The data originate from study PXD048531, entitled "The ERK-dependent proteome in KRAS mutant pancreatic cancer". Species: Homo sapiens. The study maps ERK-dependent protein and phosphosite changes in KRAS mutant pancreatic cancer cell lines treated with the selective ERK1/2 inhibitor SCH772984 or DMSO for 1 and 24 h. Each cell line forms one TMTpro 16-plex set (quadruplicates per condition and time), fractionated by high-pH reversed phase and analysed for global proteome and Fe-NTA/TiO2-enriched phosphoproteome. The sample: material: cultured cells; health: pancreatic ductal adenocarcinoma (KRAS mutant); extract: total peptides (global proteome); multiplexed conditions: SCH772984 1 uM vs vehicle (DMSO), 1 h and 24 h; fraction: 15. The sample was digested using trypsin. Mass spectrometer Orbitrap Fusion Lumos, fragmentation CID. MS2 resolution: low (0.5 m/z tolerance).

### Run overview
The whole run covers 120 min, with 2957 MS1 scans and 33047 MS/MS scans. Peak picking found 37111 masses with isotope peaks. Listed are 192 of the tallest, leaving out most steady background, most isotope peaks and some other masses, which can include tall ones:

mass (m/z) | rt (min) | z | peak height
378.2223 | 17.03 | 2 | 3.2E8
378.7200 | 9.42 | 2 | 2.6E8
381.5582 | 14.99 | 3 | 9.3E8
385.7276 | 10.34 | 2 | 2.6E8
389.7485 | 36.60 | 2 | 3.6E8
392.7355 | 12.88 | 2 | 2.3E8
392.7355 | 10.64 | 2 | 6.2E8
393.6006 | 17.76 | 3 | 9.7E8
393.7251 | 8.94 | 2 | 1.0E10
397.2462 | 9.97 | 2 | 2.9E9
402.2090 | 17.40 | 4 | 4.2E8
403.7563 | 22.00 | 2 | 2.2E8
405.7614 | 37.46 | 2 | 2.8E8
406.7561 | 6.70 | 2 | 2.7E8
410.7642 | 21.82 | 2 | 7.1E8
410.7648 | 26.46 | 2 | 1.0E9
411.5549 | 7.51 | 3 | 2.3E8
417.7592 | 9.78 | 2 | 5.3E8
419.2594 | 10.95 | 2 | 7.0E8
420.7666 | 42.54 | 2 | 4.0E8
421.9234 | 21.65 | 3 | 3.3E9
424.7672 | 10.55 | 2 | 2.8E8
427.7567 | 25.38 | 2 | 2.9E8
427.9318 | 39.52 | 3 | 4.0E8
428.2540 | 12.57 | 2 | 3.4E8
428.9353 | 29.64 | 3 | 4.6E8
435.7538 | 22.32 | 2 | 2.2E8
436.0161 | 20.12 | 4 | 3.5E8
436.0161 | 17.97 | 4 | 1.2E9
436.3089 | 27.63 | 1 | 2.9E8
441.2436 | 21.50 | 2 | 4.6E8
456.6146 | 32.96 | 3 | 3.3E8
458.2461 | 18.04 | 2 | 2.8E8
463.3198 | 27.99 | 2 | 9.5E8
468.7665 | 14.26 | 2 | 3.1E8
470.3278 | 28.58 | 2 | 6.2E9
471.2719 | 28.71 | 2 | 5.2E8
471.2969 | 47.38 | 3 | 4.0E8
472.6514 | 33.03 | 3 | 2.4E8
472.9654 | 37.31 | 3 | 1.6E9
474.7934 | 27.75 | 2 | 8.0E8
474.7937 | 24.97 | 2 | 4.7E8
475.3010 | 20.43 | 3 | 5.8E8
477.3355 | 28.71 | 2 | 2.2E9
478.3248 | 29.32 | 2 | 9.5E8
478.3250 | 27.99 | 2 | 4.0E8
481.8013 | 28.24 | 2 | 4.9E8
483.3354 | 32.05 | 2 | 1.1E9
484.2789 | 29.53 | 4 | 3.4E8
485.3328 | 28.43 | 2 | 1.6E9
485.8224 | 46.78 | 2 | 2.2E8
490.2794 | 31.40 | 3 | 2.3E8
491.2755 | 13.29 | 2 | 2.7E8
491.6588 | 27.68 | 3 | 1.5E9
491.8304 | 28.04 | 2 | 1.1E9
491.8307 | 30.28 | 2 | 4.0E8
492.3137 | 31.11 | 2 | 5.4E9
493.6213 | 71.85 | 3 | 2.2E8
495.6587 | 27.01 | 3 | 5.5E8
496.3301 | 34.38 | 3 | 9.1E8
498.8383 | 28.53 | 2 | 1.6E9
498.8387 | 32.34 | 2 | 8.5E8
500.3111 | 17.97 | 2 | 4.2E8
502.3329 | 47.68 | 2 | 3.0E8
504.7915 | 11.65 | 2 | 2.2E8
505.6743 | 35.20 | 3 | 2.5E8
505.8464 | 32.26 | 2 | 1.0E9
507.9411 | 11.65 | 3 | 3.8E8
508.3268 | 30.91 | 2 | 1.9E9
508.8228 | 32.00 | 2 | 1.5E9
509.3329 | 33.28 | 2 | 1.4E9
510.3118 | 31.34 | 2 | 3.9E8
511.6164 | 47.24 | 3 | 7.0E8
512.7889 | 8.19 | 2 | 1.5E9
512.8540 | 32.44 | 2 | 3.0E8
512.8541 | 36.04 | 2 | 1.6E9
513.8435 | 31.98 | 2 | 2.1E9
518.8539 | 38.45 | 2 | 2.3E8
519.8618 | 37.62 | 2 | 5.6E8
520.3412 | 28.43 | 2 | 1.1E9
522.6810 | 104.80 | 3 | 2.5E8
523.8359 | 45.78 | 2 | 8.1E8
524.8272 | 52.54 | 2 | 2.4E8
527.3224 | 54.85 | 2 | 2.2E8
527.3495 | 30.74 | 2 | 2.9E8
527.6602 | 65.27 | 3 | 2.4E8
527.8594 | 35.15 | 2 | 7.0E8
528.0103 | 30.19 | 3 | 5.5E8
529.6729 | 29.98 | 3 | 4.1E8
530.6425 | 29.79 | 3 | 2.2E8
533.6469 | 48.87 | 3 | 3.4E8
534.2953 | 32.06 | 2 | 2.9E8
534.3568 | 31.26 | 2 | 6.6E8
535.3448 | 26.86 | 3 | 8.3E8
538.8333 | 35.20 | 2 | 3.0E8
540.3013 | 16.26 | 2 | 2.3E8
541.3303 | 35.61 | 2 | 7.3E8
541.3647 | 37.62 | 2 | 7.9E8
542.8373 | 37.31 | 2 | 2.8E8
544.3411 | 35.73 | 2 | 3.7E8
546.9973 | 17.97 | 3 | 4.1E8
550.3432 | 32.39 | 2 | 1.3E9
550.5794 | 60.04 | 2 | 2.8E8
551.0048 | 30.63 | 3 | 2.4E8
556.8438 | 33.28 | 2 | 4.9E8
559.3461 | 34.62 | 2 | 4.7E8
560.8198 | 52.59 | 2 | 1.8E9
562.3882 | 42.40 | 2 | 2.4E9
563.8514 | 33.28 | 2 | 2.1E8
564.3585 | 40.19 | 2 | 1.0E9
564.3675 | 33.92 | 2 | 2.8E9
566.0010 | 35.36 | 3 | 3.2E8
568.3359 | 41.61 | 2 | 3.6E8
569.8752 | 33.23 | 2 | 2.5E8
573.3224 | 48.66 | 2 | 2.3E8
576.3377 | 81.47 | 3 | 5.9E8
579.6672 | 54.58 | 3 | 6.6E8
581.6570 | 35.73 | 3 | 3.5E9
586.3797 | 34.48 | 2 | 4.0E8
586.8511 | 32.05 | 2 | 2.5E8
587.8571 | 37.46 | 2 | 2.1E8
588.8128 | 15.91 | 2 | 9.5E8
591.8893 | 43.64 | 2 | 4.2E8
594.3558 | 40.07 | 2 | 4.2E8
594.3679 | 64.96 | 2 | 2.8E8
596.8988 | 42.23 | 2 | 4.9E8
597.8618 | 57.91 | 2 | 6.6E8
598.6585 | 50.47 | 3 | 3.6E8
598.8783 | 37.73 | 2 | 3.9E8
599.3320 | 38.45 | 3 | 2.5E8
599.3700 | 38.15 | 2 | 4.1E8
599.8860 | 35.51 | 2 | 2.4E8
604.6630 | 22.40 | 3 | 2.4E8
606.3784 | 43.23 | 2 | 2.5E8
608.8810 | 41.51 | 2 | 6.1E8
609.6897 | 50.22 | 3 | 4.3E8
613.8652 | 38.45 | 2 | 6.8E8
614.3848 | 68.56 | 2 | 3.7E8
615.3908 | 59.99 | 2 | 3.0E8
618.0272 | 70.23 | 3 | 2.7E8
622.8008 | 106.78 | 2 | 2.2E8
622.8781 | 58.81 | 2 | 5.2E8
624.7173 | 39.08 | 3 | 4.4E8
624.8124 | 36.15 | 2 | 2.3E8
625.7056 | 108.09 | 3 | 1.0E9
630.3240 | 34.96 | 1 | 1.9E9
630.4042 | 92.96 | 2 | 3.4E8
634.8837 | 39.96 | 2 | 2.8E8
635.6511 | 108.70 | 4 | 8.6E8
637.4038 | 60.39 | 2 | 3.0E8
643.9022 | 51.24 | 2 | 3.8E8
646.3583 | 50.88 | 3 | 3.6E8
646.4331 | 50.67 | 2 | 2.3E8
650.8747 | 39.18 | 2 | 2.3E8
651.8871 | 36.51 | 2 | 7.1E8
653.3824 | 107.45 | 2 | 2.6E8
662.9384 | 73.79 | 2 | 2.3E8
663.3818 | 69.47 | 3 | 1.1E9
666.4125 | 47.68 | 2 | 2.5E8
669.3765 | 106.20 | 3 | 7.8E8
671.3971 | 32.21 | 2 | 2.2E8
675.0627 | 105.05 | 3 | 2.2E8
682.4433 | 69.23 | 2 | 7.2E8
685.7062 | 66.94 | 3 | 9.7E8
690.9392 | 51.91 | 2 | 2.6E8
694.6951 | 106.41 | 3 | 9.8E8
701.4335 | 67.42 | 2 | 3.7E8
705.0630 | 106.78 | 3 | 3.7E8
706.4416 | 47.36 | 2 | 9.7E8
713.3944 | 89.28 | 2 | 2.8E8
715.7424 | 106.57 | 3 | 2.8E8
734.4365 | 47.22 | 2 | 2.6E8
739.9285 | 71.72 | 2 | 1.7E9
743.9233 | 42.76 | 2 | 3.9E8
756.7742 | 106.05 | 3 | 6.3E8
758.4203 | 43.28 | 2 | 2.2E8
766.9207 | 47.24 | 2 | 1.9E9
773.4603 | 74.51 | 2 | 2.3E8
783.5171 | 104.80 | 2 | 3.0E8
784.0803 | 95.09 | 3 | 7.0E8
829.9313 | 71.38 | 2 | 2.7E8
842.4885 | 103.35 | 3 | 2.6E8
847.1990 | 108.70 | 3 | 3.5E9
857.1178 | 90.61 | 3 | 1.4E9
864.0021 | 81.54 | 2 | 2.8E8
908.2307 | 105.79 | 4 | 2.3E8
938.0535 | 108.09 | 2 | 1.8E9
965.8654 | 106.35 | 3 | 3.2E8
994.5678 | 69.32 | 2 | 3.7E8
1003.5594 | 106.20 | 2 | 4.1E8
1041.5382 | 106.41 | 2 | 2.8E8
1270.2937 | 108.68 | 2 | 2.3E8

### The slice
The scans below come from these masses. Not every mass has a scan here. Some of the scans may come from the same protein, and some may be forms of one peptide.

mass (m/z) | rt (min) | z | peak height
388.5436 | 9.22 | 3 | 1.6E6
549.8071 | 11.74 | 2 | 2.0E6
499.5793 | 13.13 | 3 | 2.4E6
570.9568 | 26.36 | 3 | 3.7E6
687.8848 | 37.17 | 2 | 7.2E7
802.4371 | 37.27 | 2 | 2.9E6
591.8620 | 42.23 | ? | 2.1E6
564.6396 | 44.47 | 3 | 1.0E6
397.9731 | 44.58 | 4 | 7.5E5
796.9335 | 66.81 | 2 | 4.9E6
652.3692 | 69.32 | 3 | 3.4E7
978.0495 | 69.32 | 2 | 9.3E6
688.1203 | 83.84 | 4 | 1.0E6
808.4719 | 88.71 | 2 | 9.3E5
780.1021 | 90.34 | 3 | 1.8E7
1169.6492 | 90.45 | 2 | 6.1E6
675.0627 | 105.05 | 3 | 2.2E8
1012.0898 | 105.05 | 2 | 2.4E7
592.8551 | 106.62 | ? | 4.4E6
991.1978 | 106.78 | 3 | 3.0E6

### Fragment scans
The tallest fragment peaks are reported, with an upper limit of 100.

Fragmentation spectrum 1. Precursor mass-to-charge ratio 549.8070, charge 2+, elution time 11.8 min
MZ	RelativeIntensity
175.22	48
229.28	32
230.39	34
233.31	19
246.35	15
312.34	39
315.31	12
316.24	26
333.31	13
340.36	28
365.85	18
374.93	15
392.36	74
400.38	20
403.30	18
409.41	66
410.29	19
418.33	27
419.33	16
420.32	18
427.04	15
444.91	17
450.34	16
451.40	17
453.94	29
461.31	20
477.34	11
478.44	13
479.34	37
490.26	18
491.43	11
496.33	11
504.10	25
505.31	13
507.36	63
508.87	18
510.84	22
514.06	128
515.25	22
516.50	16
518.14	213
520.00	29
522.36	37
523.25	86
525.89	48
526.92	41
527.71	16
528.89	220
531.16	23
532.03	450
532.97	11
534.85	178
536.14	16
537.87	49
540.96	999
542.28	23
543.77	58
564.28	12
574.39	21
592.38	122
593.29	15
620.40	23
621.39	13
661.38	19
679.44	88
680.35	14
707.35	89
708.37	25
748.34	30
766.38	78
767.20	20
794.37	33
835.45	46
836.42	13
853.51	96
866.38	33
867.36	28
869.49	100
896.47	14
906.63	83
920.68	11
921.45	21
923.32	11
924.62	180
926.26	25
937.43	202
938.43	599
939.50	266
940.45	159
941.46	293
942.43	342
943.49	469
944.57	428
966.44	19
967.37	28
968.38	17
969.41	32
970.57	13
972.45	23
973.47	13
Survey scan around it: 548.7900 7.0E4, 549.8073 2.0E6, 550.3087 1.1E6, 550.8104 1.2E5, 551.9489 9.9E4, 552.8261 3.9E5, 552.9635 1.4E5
Putative peptide: [TMTpro]-SSISSSAR - confident, 99%
Source protein: Microtubule-associated protein 2 (MAP2, P11137)
Labelled peaks: 175.22 -> y1, 507.36 -> y5, 620.40 -> y6, 707.35 -> y7, 392.36 -> b1, 479.34 -> b2, 592.38 -> b3, 679.44 -> b4, 766.38 -> b5, 853.51 -> b6, 924.62 -> b7, 316.24 -> y3-NH3, 461.31 -> b2-H2O, 574.39 -> b3-H2O, 748.34 -> b5-H2O, 835.45 -> b6-H2O, 906.63 -> b7-H2O, 540.96 -> parent-H2O²⁺, 593.29 -> b3 isotope, 680.35 -> b4 isotope, 708.37 -> y7 isotope, 767.20 -> b5 isotope, 836.42 -> b6-H2O isotope

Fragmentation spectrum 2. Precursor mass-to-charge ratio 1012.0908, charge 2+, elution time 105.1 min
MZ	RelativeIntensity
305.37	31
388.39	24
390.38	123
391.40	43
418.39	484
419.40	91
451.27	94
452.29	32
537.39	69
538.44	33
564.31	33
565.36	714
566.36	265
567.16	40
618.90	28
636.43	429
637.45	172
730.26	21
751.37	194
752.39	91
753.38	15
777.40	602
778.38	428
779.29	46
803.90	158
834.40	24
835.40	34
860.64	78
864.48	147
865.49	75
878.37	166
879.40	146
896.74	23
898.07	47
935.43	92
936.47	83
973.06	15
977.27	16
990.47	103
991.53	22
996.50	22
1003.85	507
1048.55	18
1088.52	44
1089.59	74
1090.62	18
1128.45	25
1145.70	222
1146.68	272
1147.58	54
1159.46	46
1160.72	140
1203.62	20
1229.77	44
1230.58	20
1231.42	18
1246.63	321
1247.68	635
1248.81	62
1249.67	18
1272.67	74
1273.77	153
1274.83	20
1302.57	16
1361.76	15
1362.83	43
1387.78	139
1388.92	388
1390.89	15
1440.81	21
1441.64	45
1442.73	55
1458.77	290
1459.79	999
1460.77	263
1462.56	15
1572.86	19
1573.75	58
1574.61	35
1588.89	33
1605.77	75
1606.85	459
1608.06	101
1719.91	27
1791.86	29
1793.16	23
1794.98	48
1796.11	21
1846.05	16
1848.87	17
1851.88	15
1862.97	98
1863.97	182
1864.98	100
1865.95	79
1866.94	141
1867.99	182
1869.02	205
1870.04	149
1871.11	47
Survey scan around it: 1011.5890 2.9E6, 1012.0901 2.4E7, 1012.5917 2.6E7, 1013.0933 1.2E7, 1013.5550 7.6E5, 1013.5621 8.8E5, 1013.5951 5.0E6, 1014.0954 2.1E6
Putative peptide: [TMTpro]-LFPDTPLALDANK[TMTpro] - confident, 99%
Source protein: Interleukin enhancer-binding factor 3 (ILF3, Q12906)
Labelled peaks: 451.27 -> y1, 636.43 -> y3, 751.37 -> y4, 864.48 -> y5, 935.43 -> y6, 1145.70 -> y8, 1246.63 -> y9, 1361.76 -> y10, 1605.77 -> y12, 803.90 -> y12²⁺, 418.39 -> b1, 777.40 -> b4, 878.37 -> b5, 1088.52 -> b7, 1272.67 -> b9, 1387.78 -> b10, 1572.86 -> b12, 564.31 -> y8-H2O²⁺, 1229.77 -> y9-NH3, 1588.89 -> y12-NH3, 390.38 -> a1, 537.39 -> a2, 565.36 -> y2 or b2, 1458.77 -> y11 or b11, 1003.85 -> parent-NH3²⁺, 419.40 -> b1 isotope, 452.29 -> y1 isotope, 637.45 -> y3 isotope, 752.39 -> y4 isotope, 865.49 -> y5 isotope, 1230.58 -> y9-NH3 isotope

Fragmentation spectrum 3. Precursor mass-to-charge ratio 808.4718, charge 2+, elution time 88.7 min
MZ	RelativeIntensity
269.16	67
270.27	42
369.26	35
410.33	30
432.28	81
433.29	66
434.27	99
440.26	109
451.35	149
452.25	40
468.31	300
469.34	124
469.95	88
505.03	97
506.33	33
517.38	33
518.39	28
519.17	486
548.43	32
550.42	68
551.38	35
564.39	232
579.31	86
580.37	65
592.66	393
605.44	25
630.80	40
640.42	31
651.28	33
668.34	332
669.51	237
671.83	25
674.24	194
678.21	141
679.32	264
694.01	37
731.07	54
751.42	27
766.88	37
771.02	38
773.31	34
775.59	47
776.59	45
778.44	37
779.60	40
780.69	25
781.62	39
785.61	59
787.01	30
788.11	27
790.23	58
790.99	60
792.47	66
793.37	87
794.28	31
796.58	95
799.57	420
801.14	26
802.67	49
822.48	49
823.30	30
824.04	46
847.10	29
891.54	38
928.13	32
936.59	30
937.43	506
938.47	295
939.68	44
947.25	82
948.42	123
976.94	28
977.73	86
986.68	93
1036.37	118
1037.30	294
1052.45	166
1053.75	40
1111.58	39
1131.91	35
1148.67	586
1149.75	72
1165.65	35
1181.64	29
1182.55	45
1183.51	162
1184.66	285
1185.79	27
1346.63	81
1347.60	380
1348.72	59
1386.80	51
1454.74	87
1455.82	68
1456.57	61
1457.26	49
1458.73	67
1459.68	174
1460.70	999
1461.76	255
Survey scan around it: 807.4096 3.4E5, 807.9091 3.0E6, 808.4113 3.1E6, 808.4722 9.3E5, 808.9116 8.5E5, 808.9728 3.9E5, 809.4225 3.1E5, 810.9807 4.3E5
Putative peptide: [TMTpro]-YPC[Carbamidomethyl]VLDLK[TMTpro] - confident, 98%
Source protein: Inositol hexakisphosphate kinase 1 (IP6K1, Q92551)
Labelled peaks: 451.35 -> y1, 564.39 -> y2, 679.32 -> y3, 792.47 -> y4, 891.54 -> y5, 1148.67 -> y7, 468.31 -> b1, 937.43 -> b5, 1052.45 -> b6, 1165.65 -> b7, 434.27 -> y1-NH3, 440.26 -> a1, 799.57 -> parent-H2O²⁺, 452.25 -> y1 isotope, 469.34 -> b1 isotope, 938.47 -> b5 isotope, 1149.75 -> y7 isotope

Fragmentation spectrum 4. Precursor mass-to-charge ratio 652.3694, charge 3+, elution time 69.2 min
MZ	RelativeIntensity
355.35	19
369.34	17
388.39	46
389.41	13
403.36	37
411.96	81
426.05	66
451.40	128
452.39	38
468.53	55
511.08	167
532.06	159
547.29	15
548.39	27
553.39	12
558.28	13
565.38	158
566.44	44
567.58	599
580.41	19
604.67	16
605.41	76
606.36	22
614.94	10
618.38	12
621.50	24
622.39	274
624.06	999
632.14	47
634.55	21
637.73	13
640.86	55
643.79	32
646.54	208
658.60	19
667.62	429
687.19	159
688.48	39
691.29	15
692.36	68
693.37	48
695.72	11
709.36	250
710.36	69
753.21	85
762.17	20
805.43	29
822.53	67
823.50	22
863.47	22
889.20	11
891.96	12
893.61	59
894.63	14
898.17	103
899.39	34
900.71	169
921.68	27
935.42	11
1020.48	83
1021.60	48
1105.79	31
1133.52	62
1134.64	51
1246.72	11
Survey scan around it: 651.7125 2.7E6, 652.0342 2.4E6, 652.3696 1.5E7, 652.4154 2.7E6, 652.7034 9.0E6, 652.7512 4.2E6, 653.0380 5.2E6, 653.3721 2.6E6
Putative peptide: [TMTpro]-EISDGDVIISGNK[TMTpro] - confident, 99%
Source protein: Epidermal growth factor receptor (EGFR, P00533)
Labelled peaks: 451.40 -> y1, 565.38 -> y2, 622.39 -> y3, 709.36 -> y4, 822.53 -> y5, 411.96 -> y5²⁺, 468.53 -> y6²⁺, 1020.48 -> b7, 511.08 -> b7²⁺, 1133.52 -> b8, 567.58 -> b8²⁺, 1246.72 -> b9, 624.06 -> b9²⁺, 667.62 -> b10²⁺, 548.39 -> y2-NH3, 605.41 -> y3-NH3, 692.36 -> y4-NH3, 753.21 -> b12²⁺ or y12-NH3²⁺, 646.54 -> parent-H2O³⁺, 710.36 -> y4 isotope, 823.50 -> y5 isotope, 1021.60 -> b7 isotope, 1134.64 -> b8 isotope

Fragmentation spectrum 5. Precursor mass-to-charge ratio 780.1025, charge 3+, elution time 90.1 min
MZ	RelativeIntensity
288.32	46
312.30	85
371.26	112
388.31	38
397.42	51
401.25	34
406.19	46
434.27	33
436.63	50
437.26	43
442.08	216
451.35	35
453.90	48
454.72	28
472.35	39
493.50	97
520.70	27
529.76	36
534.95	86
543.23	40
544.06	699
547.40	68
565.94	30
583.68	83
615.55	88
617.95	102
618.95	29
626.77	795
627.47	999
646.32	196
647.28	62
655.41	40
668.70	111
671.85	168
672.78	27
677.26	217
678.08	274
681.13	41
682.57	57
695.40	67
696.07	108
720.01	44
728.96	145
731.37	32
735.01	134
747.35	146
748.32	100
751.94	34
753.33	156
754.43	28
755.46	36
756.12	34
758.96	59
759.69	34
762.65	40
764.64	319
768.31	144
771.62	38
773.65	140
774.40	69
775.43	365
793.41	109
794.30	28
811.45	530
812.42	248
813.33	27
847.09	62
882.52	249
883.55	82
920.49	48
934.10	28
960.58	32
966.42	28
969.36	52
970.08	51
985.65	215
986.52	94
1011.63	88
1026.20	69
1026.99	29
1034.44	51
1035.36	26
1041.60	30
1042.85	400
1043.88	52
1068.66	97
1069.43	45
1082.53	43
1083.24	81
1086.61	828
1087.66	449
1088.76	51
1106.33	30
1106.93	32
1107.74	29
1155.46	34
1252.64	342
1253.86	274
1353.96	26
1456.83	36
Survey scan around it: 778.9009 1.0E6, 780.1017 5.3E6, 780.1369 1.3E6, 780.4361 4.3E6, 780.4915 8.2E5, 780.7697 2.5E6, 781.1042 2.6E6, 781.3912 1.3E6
Putative peptide: [TMTpro]-ELVEPLTPSGEAPNQALLR - confident, 99%
Source protein: Epidermal growth factor receptor (EGFR, P00533)
Labelled peaks: 288.32 -> y2, 401.25 -> y3, 472.35 -> y4, 811.45 -> y7, 882.52 -> y8, 1011.63 -> y9, 534.95 -> y10²⁺, 1252.64 -> y12, 626.77 -> y12²⁺, 677.26 -> y13²⁺, 847.09 -> y16²⁺, 434.27 -> b1, 547.40 -> b2, 646.32 -> b3, 775.43 -> b4, 985.65 -> b6, 493.50 -> b6²⁺, 1086.61 -> b7, 544.06 -> b7²⁺, 1456.83 -> b11, 728.96 -> b11²⁺, 764.64 -> b12²⁺, 934.10 -> b15²⁺, 1026.20 -> b17²⁺, 1082.53 -> b18²⁺, 793.41 -> y7-H2O, 617.95 -> y12-H2O²⁺, 1068.66 -> y10 or b7-H2O, 647.28 -> b3 isotope, 794.30 -> y7-H2O isotope, 812.42 -> y7 isotope, 883.55 -> y8 isotope, 986.52 -> b6 isotope, 1087.66 -> b7 isotope

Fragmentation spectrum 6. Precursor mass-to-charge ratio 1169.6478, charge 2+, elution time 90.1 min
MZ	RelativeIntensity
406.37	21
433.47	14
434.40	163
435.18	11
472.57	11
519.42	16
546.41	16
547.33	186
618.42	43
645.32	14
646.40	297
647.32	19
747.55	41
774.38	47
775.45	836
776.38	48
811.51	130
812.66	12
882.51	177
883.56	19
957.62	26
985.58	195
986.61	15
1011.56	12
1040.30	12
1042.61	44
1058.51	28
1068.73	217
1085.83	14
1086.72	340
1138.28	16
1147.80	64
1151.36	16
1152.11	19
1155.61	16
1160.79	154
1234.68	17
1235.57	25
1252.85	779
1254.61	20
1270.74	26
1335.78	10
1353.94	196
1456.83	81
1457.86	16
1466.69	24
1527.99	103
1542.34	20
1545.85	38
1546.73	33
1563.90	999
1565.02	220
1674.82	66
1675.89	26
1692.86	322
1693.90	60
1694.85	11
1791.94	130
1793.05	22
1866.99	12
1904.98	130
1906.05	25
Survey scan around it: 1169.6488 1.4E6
The same neutral mass as scan 5, at another charge and at about the same time. Shared peaks include that scan's b3, b4, b6, b7, b11, y7, y8 and y12.
Putative peptide: [TMTpro]-ELVEPLTPSGEAPNQALLR - confident, 99%
Source protein: Epidermal growth factor receptor (EGFR, P00533)
Labelled peaks: 811.51 -> y7, 882.51 -> y8, 1252.85 -> y12, 1353.94 -> y13, 1466.69 -> y14, 1563.90 -> y15, 1692.86 -> y16, 1791.94 -> y17, 1904.98 -> y18, 434.40 -> b1, 547.33 -> b2, 646.40 -> b3, 775.45 -> b4, 985.58 -> b6, 1086.72 -> b7, 1270.74 -> b9, 1456.83 -> b11, 1527.99 -> b12, 1866.99 -> b15, 1234.68 -> y12-H2O, 1235.57 -> y12-NH3, 1335.78 -> y13-H2O, 1545.85 -> y15-H2O, 1674.82 -> y16-H2O, 406.37 -> a1, 519.42 -> a2, 618.42 -> a3, 747.55 -> a4, 957.62 -> a6, 1068.73 -> b7-H2O or y10, 1160.79 -> parent-H2O²⁺, 647.32 -> b3 isotope, 776.38 -> b4 isotope, 812.66 -> y7 isotope, 883.56 -> y8 isotope, 986.61 -> b6 isotope, 1457.86 -> b11 isotope, 1546.73 -> y15-H2O isotope, 1565.02 -> y15 isotope, 1693.90 -> y16 isotope, 1793.05 -> y17 isotope, 1906.05 -> y18 isotope

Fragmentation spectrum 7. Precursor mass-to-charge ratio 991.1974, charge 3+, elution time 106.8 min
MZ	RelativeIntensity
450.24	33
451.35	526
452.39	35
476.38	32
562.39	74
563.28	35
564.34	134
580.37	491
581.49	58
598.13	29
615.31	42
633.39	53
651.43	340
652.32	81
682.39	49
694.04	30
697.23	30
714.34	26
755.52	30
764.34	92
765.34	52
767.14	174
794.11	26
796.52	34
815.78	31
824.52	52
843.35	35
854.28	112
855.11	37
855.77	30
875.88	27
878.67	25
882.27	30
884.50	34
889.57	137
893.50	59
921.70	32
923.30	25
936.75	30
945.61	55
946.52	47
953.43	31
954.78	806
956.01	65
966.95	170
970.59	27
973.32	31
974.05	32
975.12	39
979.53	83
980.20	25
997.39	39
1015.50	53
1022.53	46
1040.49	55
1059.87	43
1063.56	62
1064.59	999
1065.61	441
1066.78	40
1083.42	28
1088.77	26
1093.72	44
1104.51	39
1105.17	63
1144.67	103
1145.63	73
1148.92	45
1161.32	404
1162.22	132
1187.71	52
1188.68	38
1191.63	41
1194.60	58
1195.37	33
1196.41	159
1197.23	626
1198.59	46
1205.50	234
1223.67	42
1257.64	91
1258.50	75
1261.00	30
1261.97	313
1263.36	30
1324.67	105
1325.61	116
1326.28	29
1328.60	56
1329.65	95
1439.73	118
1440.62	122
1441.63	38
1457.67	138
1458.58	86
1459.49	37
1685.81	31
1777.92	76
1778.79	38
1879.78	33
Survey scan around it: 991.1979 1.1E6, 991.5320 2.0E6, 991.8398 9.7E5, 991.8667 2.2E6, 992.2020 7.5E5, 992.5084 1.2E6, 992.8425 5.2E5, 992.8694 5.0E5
Putative peptide: [TMTpro]-TYLGDPIPYDPQITAEELAEK[TMTpro] - confident, 99%
Source protein: DGAT1/2-independent enzyme synthesizing storage lipids (TMEM68, Q96MH6)
Labelled peaks: 451.35 -> y1, 580.37 -> y2, 651.43 -> y3, 764.34 -> y4, 893.50 -> y5, 1022.53 -> y6, 1093.72 -> y7, 1194.60 -> y8, 767.14 -> y11²⁺, 954.78 -> y14²⁺, 682.39 -> b3, 1064.59 -> b7, 1324.67 -> b9, 1439.73 -> b10, 1777.92 -> b13, 889.57 -> b13²⁺, 1104.51 -> b17²⁺, 1161.32 -> b18²⁺, 1196.41 -> b19²⁺, 562.39 -> y2-H2O, 633.39 -> y3-H2O, 966.95 -> b15-H2O²⁺ or b15-NH3²⁺, 452.39 -> y1 isotope, 563.28 -> y2-H2O isotope, 581.49 -> y2 isotope, 652.32 -> y3 isotope, 765.34 -> y4 isotope, 1065.61 -> b7 isotope, 1440.62 -> b10 isotope, 1778.79 -> b13 isotope

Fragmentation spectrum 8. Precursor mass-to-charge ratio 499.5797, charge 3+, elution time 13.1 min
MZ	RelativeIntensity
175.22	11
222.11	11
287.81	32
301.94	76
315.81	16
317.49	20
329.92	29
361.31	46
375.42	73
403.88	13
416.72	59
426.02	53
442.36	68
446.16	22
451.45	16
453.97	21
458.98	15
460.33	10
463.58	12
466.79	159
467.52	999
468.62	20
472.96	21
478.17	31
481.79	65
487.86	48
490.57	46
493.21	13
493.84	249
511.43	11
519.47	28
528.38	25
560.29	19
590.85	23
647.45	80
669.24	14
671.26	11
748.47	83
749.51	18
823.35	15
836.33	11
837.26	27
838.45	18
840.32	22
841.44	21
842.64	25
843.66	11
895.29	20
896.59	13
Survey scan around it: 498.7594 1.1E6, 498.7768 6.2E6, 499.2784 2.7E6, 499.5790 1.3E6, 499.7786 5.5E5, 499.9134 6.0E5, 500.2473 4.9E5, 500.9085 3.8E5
Putative peptide: [TMTpro]-HC[Carbamidomethyl]FTSNEAAR - confident, 99%
Source protein: tRNA (guanine(6)-N(2))-methyltransferase THUMP3 (THUMPD3, Q9BV44)
Labelled peaks: 446.16 -> y4, 647.45 -> y6, 748.47 -> y7, 528.38 -> y9²⁺, 442.36 -> b1, 301.94 -> b2²⁺, 426.02 -> b4²⁺, 590.85 -> b7²⁺, 493.84 -> parent-H2O³⁺

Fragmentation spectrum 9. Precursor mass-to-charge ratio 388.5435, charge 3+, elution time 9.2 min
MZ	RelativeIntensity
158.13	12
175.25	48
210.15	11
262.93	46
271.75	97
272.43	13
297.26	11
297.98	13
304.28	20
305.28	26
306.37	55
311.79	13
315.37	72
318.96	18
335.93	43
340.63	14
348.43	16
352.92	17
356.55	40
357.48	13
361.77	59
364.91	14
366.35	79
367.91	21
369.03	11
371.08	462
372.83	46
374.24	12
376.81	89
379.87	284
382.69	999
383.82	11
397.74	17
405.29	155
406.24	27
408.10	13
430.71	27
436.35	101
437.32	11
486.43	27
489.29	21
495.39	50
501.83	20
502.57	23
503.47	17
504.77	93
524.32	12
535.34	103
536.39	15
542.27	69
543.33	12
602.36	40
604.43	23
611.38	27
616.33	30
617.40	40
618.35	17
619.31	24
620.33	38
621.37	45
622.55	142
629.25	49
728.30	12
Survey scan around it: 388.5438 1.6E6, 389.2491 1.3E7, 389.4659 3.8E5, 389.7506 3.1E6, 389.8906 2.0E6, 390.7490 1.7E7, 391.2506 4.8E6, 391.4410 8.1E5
Putative peptide: [TMTpro]-MVSHTER - confident, 99%
Source protein: Interleukin enhancer-binding factor 3 (ILF3, Q12906)
Labelled peaks: 175.25 -> y1, 304.28 -> y2, 405.29 -> y3, 542.27 -> y4, 271.75 -> y4²⁺, 629.25 -> y5, 315.37 -> y5²⁺, 436.35 -> b1, 535.34 -> b2, 622.55 -> b3, 495.39 -> b6²⁺, 604.43 -> b3-H2O, 371.08 -> b4-H2O²⁺, 382.69 -> parent-H2O³⁺, 406.24 -> y3 isotope, 437.32 -> b1 isotope, 536.39 -> b2 isotope, 543.33 -> y4 isotope

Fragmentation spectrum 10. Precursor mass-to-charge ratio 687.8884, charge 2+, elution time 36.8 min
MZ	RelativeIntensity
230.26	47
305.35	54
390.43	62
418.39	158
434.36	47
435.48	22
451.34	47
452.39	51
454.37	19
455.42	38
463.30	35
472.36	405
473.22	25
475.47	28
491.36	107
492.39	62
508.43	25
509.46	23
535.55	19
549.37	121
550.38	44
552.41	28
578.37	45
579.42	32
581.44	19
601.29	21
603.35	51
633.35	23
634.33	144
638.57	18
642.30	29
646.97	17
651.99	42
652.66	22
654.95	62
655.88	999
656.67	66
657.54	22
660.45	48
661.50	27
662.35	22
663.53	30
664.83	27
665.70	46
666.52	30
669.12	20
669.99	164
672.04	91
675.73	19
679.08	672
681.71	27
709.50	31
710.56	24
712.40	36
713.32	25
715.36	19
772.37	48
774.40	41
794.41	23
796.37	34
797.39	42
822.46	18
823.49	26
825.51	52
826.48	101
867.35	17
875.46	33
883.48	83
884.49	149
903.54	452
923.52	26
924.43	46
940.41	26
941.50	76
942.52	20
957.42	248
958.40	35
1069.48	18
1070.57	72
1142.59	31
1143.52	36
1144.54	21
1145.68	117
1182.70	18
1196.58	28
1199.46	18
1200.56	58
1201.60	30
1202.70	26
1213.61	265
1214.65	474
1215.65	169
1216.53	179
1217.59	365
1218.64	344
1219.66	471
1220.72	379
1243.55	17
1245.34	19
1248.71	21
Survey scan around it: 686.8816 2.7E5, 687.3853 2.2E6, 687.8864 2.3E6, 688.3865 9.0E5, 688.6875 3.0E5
Putative peptide: [TMTpro]-IGQGNEPSIR - confident, 99%
Source protein: Alpha/beta-tubulin-N-acetyltransferase 9 (NAT9, Q9BTE0)
Labelled peaks: 472.36 -> y4, 601.29 -> y5, 772.37 -> y7, 957.42 -> y9, 418.39 -> b1, 475.47 -> b2, 603.35 -> b3, 660.45 -> b4, 774.40 -> b5, 903.54 -> b6, 1200.56 -> b9, 883.48 -> y8-NH3, 642.30 -> b4-H2O, 1070.57 -> b8-NH3, 1182.70 -> b9-H2O, 390.43 -> a1, 679.08 -> parent-H2O²⁺, 473.22 -> y4 isotope, 661.50 -> b4 isotope, 958.40 -> y9 isotope, 1201.60 -> b9 isotope

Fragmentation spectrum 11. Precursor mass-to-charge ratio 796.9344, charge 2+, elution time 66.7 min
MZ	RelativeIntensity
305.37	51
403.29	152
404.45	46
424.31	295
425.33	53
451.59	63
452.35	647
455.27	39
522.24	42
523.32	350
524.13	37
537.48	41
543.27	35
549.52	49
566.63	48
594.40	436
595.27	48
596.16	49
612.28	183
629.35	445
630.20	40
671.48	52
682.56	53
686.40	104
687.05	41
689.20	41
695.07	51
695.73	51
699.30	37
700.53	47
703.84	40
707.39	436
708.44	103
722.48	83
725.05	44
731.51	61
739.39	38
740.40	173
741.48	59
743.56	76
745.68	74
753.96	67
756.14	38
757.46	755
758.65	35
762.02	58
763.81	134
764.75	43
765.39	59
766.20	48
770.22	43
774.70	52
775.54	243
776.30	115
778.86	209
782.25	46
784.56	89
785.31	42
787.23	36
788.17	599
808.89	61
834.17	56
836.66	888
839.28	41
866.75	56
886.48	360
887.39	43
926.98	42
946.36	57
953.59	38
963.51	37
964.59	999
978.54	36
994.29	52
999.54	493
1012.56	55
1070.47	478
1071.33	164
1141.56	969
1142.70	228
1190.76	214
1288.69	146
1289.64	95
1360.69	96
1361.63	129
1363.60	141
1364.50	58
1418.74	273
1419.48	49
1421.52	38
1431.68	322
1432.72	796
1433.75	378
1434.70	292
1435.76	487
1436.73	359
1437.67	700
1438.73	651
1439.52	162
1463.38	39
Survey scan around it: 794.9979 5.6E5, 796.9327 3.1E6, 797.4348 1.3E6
Putative peptide: [TMTpro]-FAALEQPEVER - confident, 99%
Source protein: Microtubule-associated protein 2 (MAP2, P11137)
Labelled peaks: 403.29 -> y3, 629.35 -> y5, 757.46 -> y6, 886.48 -> y7, 999.54 -> y8, 1070.47 -> y9, 1141.56 -> y10, 452.35 -> b1, 523.32 -> b2, 594.40 -> b3, 707.39 -> b4, 836.66 -> b5, 964.59 -> b6, 1190.76 -> b8, 1418.74 -> b10, 612.28 -> y5-NH3, 739.39 -> y6-H2O, 740.40 -> y6-NH3, 424.31 -> a1, 788.17 -> parent-H2O²⁺, 404.45 -> y3 isotope, 524.13 -> b2 isotope, 595.27 -> b3 isotope, 630.20 -> y5 isotope, 708.44 -> b4 isotope, 741.48 -> y6-NH3 isotope, 758.65 -> y6 isotope, 887.39 -> y7 isotope, 1071.33 -> y9 isotope, 1142.70 -> y10 isotope

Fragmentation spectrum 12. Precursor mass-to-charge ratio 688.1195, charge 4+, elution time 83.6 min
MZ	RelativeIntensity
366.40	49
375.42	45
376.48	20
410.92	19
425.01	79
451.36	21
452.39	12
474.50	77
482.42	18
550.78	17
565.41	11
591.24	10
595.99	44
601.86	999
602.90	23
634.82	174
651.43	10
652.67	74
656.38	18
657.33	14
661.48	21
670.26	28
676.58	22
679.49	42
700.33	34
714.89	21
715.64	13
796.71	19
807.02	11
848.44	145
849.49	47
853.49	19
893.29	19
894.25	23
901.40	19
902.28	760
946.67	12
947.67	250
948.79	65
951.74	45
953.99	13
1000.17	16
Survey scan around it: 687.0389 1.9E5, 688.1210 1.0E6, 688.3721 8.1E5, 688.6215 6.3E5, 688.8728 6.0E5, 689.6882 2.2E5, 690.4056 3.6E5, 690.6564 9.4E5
Putative peptide: [TMTpro]-FLSPVVPNYDNVHPN[Deamidated]YHK[TMTpro] - fairly confident, 90%
Source protein: Eukaryotic translation initiation factor 3 subunit L (EIF3L, Q9Y262)
Labelled peaks: 451.36 -> y1, 714.89 -> y9²⁺, 902.28 -> y12²⁺, 601.86 -> y12³⁺, 951.74 -> y13²⁺, 634.82 -> y13³⁺, 947.67 -> b6, 661.48 -> b9²⁺, 894.25 -> b13²⁺, 848.44 -> b5 or y4-H2O, 948.79 -> b6 isotope

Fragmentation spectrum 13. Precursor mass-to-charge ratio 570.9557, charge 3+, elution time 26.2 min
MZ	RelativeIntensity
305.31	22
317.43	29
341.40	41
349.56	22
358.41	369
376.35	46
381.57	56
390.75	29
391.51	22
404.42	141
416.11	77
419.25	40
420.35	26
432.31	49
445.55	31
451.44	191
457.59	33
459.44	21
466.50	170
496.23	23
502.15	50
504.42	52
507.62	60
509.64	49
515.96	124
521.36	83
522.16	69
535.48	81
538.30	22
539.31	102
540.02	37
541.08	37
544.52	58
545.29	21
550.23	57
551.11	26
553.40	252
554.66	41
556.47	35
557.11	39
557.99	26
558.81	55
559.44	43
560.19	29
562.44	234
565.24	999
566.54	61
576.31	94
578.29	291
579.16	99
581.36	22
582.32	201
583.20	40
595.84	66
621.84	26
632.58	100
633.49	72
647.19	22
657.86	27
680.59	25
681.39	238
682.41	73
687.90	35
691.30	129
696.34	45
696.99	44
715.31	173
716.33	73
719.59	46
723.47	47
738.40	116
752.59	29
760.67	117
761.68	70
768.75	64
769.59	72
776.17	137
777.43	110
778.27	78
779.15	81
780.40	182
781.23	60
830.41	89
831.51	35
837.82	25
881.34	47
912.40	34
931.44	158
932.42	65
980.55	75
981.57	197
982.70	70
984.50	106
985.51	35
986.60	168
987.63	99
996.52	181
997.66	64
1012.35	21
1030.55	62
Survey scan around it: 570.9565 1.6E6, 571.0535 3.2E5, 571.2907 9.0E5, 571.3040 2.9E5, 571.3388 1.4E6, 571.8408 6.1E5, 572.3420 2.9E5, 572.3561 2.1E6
Putative peptide: [TMTpro]-NYVVTDHGSC[Carbamidomethyl]VR - confident, 99%
Source protein: Epidermal growth factor receptor (EGFR, P00533)
Labelled peaks: 521.36 -> y4, 578.29 -> y5, 715.31 -> y6, 358.41 -> y6²⁺, 830.41 -> y7, 931.44 -> y8, 466.50 -> y8²⁺, 1030.55 -> y9, 515.96 -> y9²⁺, 419.25 -> b1, 582.32 -> b2, 681.39 -> b3, 780.40 -> b4, 996.52 -> b6, 579.16 -> y5 isotope, 583.20 -> b2 isotope, 682.41 -> b3 isotope, 716.33 -> y6 isotope, 781.23 -> b4 isotope, 831.51 -> y7 isotope, 932.42 -> y8 isotope, 997.66 -> b6 isotope

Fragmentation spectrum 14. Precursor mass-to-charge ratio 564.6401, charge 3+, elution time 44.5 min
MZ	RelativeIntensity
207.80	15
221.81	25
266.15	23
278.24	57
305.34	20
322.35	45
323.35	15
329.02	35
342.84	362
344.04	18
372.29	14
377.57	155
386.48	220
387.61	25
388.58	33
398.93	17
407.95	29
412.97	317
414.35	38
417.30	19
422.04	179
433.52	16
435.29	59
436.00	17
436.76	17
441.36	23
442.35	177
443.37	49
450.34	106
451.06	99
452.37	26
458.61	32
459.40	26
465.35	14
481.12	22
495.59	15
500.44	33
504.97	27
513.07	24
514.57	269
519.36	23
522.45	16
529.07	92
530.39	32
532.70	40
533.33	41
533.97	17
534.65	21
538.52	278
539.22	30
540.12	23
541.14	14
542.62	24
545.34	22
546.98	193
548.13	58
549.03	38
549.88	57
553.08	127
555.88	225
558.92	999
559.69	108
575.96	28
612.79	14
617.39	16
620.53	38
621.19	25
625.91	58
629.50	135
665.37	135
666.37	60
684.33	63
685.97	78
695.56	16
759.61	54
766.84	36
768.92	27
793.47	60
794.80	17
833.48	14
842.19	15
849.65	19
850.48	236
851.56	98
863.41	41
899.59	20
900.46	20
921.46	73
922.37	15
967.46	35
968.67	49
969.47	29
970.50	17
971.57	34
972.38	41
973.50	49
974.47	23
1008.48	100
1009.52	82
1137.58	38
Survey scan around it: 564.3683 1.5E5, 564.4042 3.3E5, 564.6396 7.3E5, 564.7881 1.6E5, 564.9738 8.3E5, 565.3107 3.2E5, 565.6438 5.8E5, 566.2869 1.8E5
Putative peptide: [TMTpro]-HLESAGQTEIFR - confident, 99%
Source protein: Spermatogenesis-defective protein 39 homolog (VIPAS39, Q9H9C1)
Labelled peaks: 435.29 -> y3, 665.37 -> y5, 793.47 -> y6, 850.48 -> y7, 921.46 -> y8, 1008.48 -> y9, 1137.58 -> y10, 625.91 -> y11²⁺, 442.35 -> b1, 684.33 -> b3, 342.84 -> b3²⁺, 386.48 -> b4²⁺, 422.04 -> b5²⁺, 450.34 -> b6²⁺, 514.57 -> b7²⁺, 629.50 -> b9²⁺, 685.97 -> b10²⁺, 412.97 -> b5-H2O²⁺, 555.88 -> b8-H2O²⁺, 414.35 -> a1, 558.92 -> parent-H2O³⁺, 443.37 -> b1 isotope, 851.56 -> y7 isotope, 922.37 -> y8 isotope

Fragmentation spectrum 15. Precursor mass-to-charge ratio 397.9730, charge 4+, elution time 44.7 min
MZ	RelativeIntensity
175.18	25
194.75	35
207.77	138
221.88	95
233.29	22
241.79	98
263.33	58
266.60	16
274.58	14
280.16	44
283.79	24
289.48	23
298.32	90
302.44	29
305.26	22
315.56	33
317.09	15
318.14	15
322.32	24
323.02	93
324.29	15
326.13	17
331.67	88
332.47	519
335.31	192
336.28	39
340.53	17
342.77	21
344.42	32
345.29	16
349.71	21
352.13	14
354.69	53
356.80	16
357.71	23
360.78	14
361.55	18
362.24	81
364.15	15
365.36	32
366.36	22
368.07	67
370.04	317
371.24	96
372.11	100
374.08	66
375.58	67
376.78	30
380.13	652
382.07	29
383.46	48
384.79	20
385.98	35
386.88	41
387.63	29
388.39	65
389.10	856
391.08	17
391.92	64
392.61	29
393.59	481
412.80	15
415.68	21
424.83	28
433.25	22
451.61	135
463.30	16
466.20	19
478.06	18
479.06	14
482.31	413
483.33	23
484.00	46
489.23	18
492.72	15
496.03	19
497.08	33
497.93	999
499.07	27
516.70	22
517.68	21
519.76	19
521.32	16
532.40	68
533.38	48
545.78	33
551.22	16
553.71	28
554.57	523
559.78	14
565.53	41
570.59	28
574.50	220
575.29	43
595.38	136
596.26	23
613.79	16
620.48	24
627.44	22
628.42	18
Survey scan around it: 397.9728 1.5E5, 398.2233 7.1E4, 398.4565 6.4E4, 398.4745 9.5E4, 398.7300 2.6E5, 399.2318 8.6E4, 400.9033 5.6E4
Putative peptide: [TMTpro]-HGRPLELFC[Carbamidomethyl]R - confident, 99%
Source protein: E3 ubiquitin-protein ligase TRIM65 (TRIM65, Q6PJ69)
Labelled peaks: 175.18 -> y1, 335.31 -> y2, 482.31 -> y3, 241.79 -> y3²⁺, 595.38 -> y4, 298.32 -> y4²⁺, 574.50 -> y9²⁺, 221.88 -> b1²⁺, 497.93 -> b6²⁺, 332.47 -> b6³⁺, 554.57 -> b7²⁺, 370.04 -> b7³⁺, 393.59 -> parent-H2O⁴⁺, 483.33 -> y3 isotope, 596.26 -> y4 isotope

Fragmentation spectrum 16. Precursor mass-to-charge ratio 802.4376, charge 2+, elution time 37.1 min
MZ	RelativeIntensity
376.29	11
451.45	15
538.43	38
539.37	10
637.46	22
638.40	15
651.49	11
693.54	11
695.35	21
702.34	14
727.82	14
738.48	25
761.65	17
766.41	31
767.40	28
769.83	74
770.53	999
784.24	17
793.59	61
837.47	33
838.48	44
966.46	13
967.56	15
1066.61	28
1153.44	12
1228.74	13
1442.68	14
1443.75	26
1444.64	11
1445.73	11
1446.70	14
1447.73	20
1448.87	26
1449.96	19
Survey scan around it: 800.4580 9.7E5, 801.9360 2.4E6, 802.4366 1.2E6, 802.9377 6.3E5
Putative peptide: no confident match

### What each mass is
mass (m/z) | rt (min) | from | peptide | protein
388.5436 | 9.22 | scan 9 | [TMTpro]-MVSHTER | ILF3
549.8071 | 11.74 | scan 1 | [TMTpro]-SSISSSAR | MAP2
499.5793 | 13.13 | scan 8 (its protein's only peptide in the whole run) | [TMTpro]-HC[Carbamidomethyl]FTSNEAAR | THUMPD3 (rests on one peptide)
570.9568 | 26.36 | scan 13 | [TMTpro]-NYVVTDHGSC[Carbamidomethyl]VR | EGFR
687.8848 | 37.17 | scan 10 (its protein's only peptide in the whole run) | [TMTpro]-IGQGNEPSIR | NAT9 (rests on one peptide)
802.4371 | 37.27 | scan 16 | unlabelled | -
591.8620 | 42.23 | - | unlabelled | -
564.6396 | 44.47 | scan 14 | [TMTpro]-HLESAGQTEIFR | VIPAS39
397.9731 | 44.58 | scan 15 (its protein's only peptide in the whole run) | [TMTpro]-HGRPLELFC[Carbamidomethyl]R | TRIM65 (rests on one peptide)
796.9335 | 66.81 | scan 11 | [TMTpro]-FAALEQPEVER | MAP2
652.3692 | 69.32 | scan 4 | [TMTpro]-EISDGDVIISGNK[TMTpro] | EGFR
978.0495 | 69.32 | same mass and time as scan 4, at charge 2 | [TMTpro]-EISDGDVIISGNK[TMTpro] | EGFR
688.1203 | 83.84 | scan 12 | [TMTpro]-FLSPVVPNYDNVHPN[Deamidated]YHK[TMTpro] | EIF3L
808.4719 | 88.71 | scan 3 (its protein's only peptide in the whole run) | [TMTpro]-YPC[Carbamidomethyl]VLDLK[TMTpro] | IP6K1 (rests on one peptide)
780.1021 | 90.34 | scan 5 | [TMTpro]-ELVEPLTPSGEAPNQALLR | EGFR
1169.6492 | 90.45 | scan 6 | [TMTpro]-ELVEPLTPSGEAPNQALLR | EGFR
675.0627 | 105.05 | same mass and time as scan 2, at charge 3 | [TMTpro]-LFPDTPLALDANK[TMTpro] | ILF3
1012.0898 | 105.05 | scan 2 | [TMTpro]-LFPDTPLALDANK[TMTpro] | ILF3
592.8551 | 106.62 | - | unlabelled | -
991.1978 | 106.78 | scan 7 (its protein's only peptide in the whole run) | [TMTpro]-TYLGDPIPYDPQITAEELAEK[TMTpro] | TMEM68 (rests on one peptide)

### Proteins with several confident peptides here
- Scans 1 and 11: 2 peptides of Microtubule-associated protein 2 (MAP2, P11137). These scans cover residues 1311-1321 and 1567-1574 of its 1827 residues.
- Scans 2 and 9: 2 peptides of Interleukin enhancer-binding factor 3 (ILF3, Q12906). These scans cover residues 34-40 and 588-600 of its 894 residues.
- Scans 4, 5, 6 and 13: 3 peptides of Epidermal growth factor receptor (EGFR, P00533). These scans cover residues 298-309, 455-467 and 687-705 of its 1210 residues.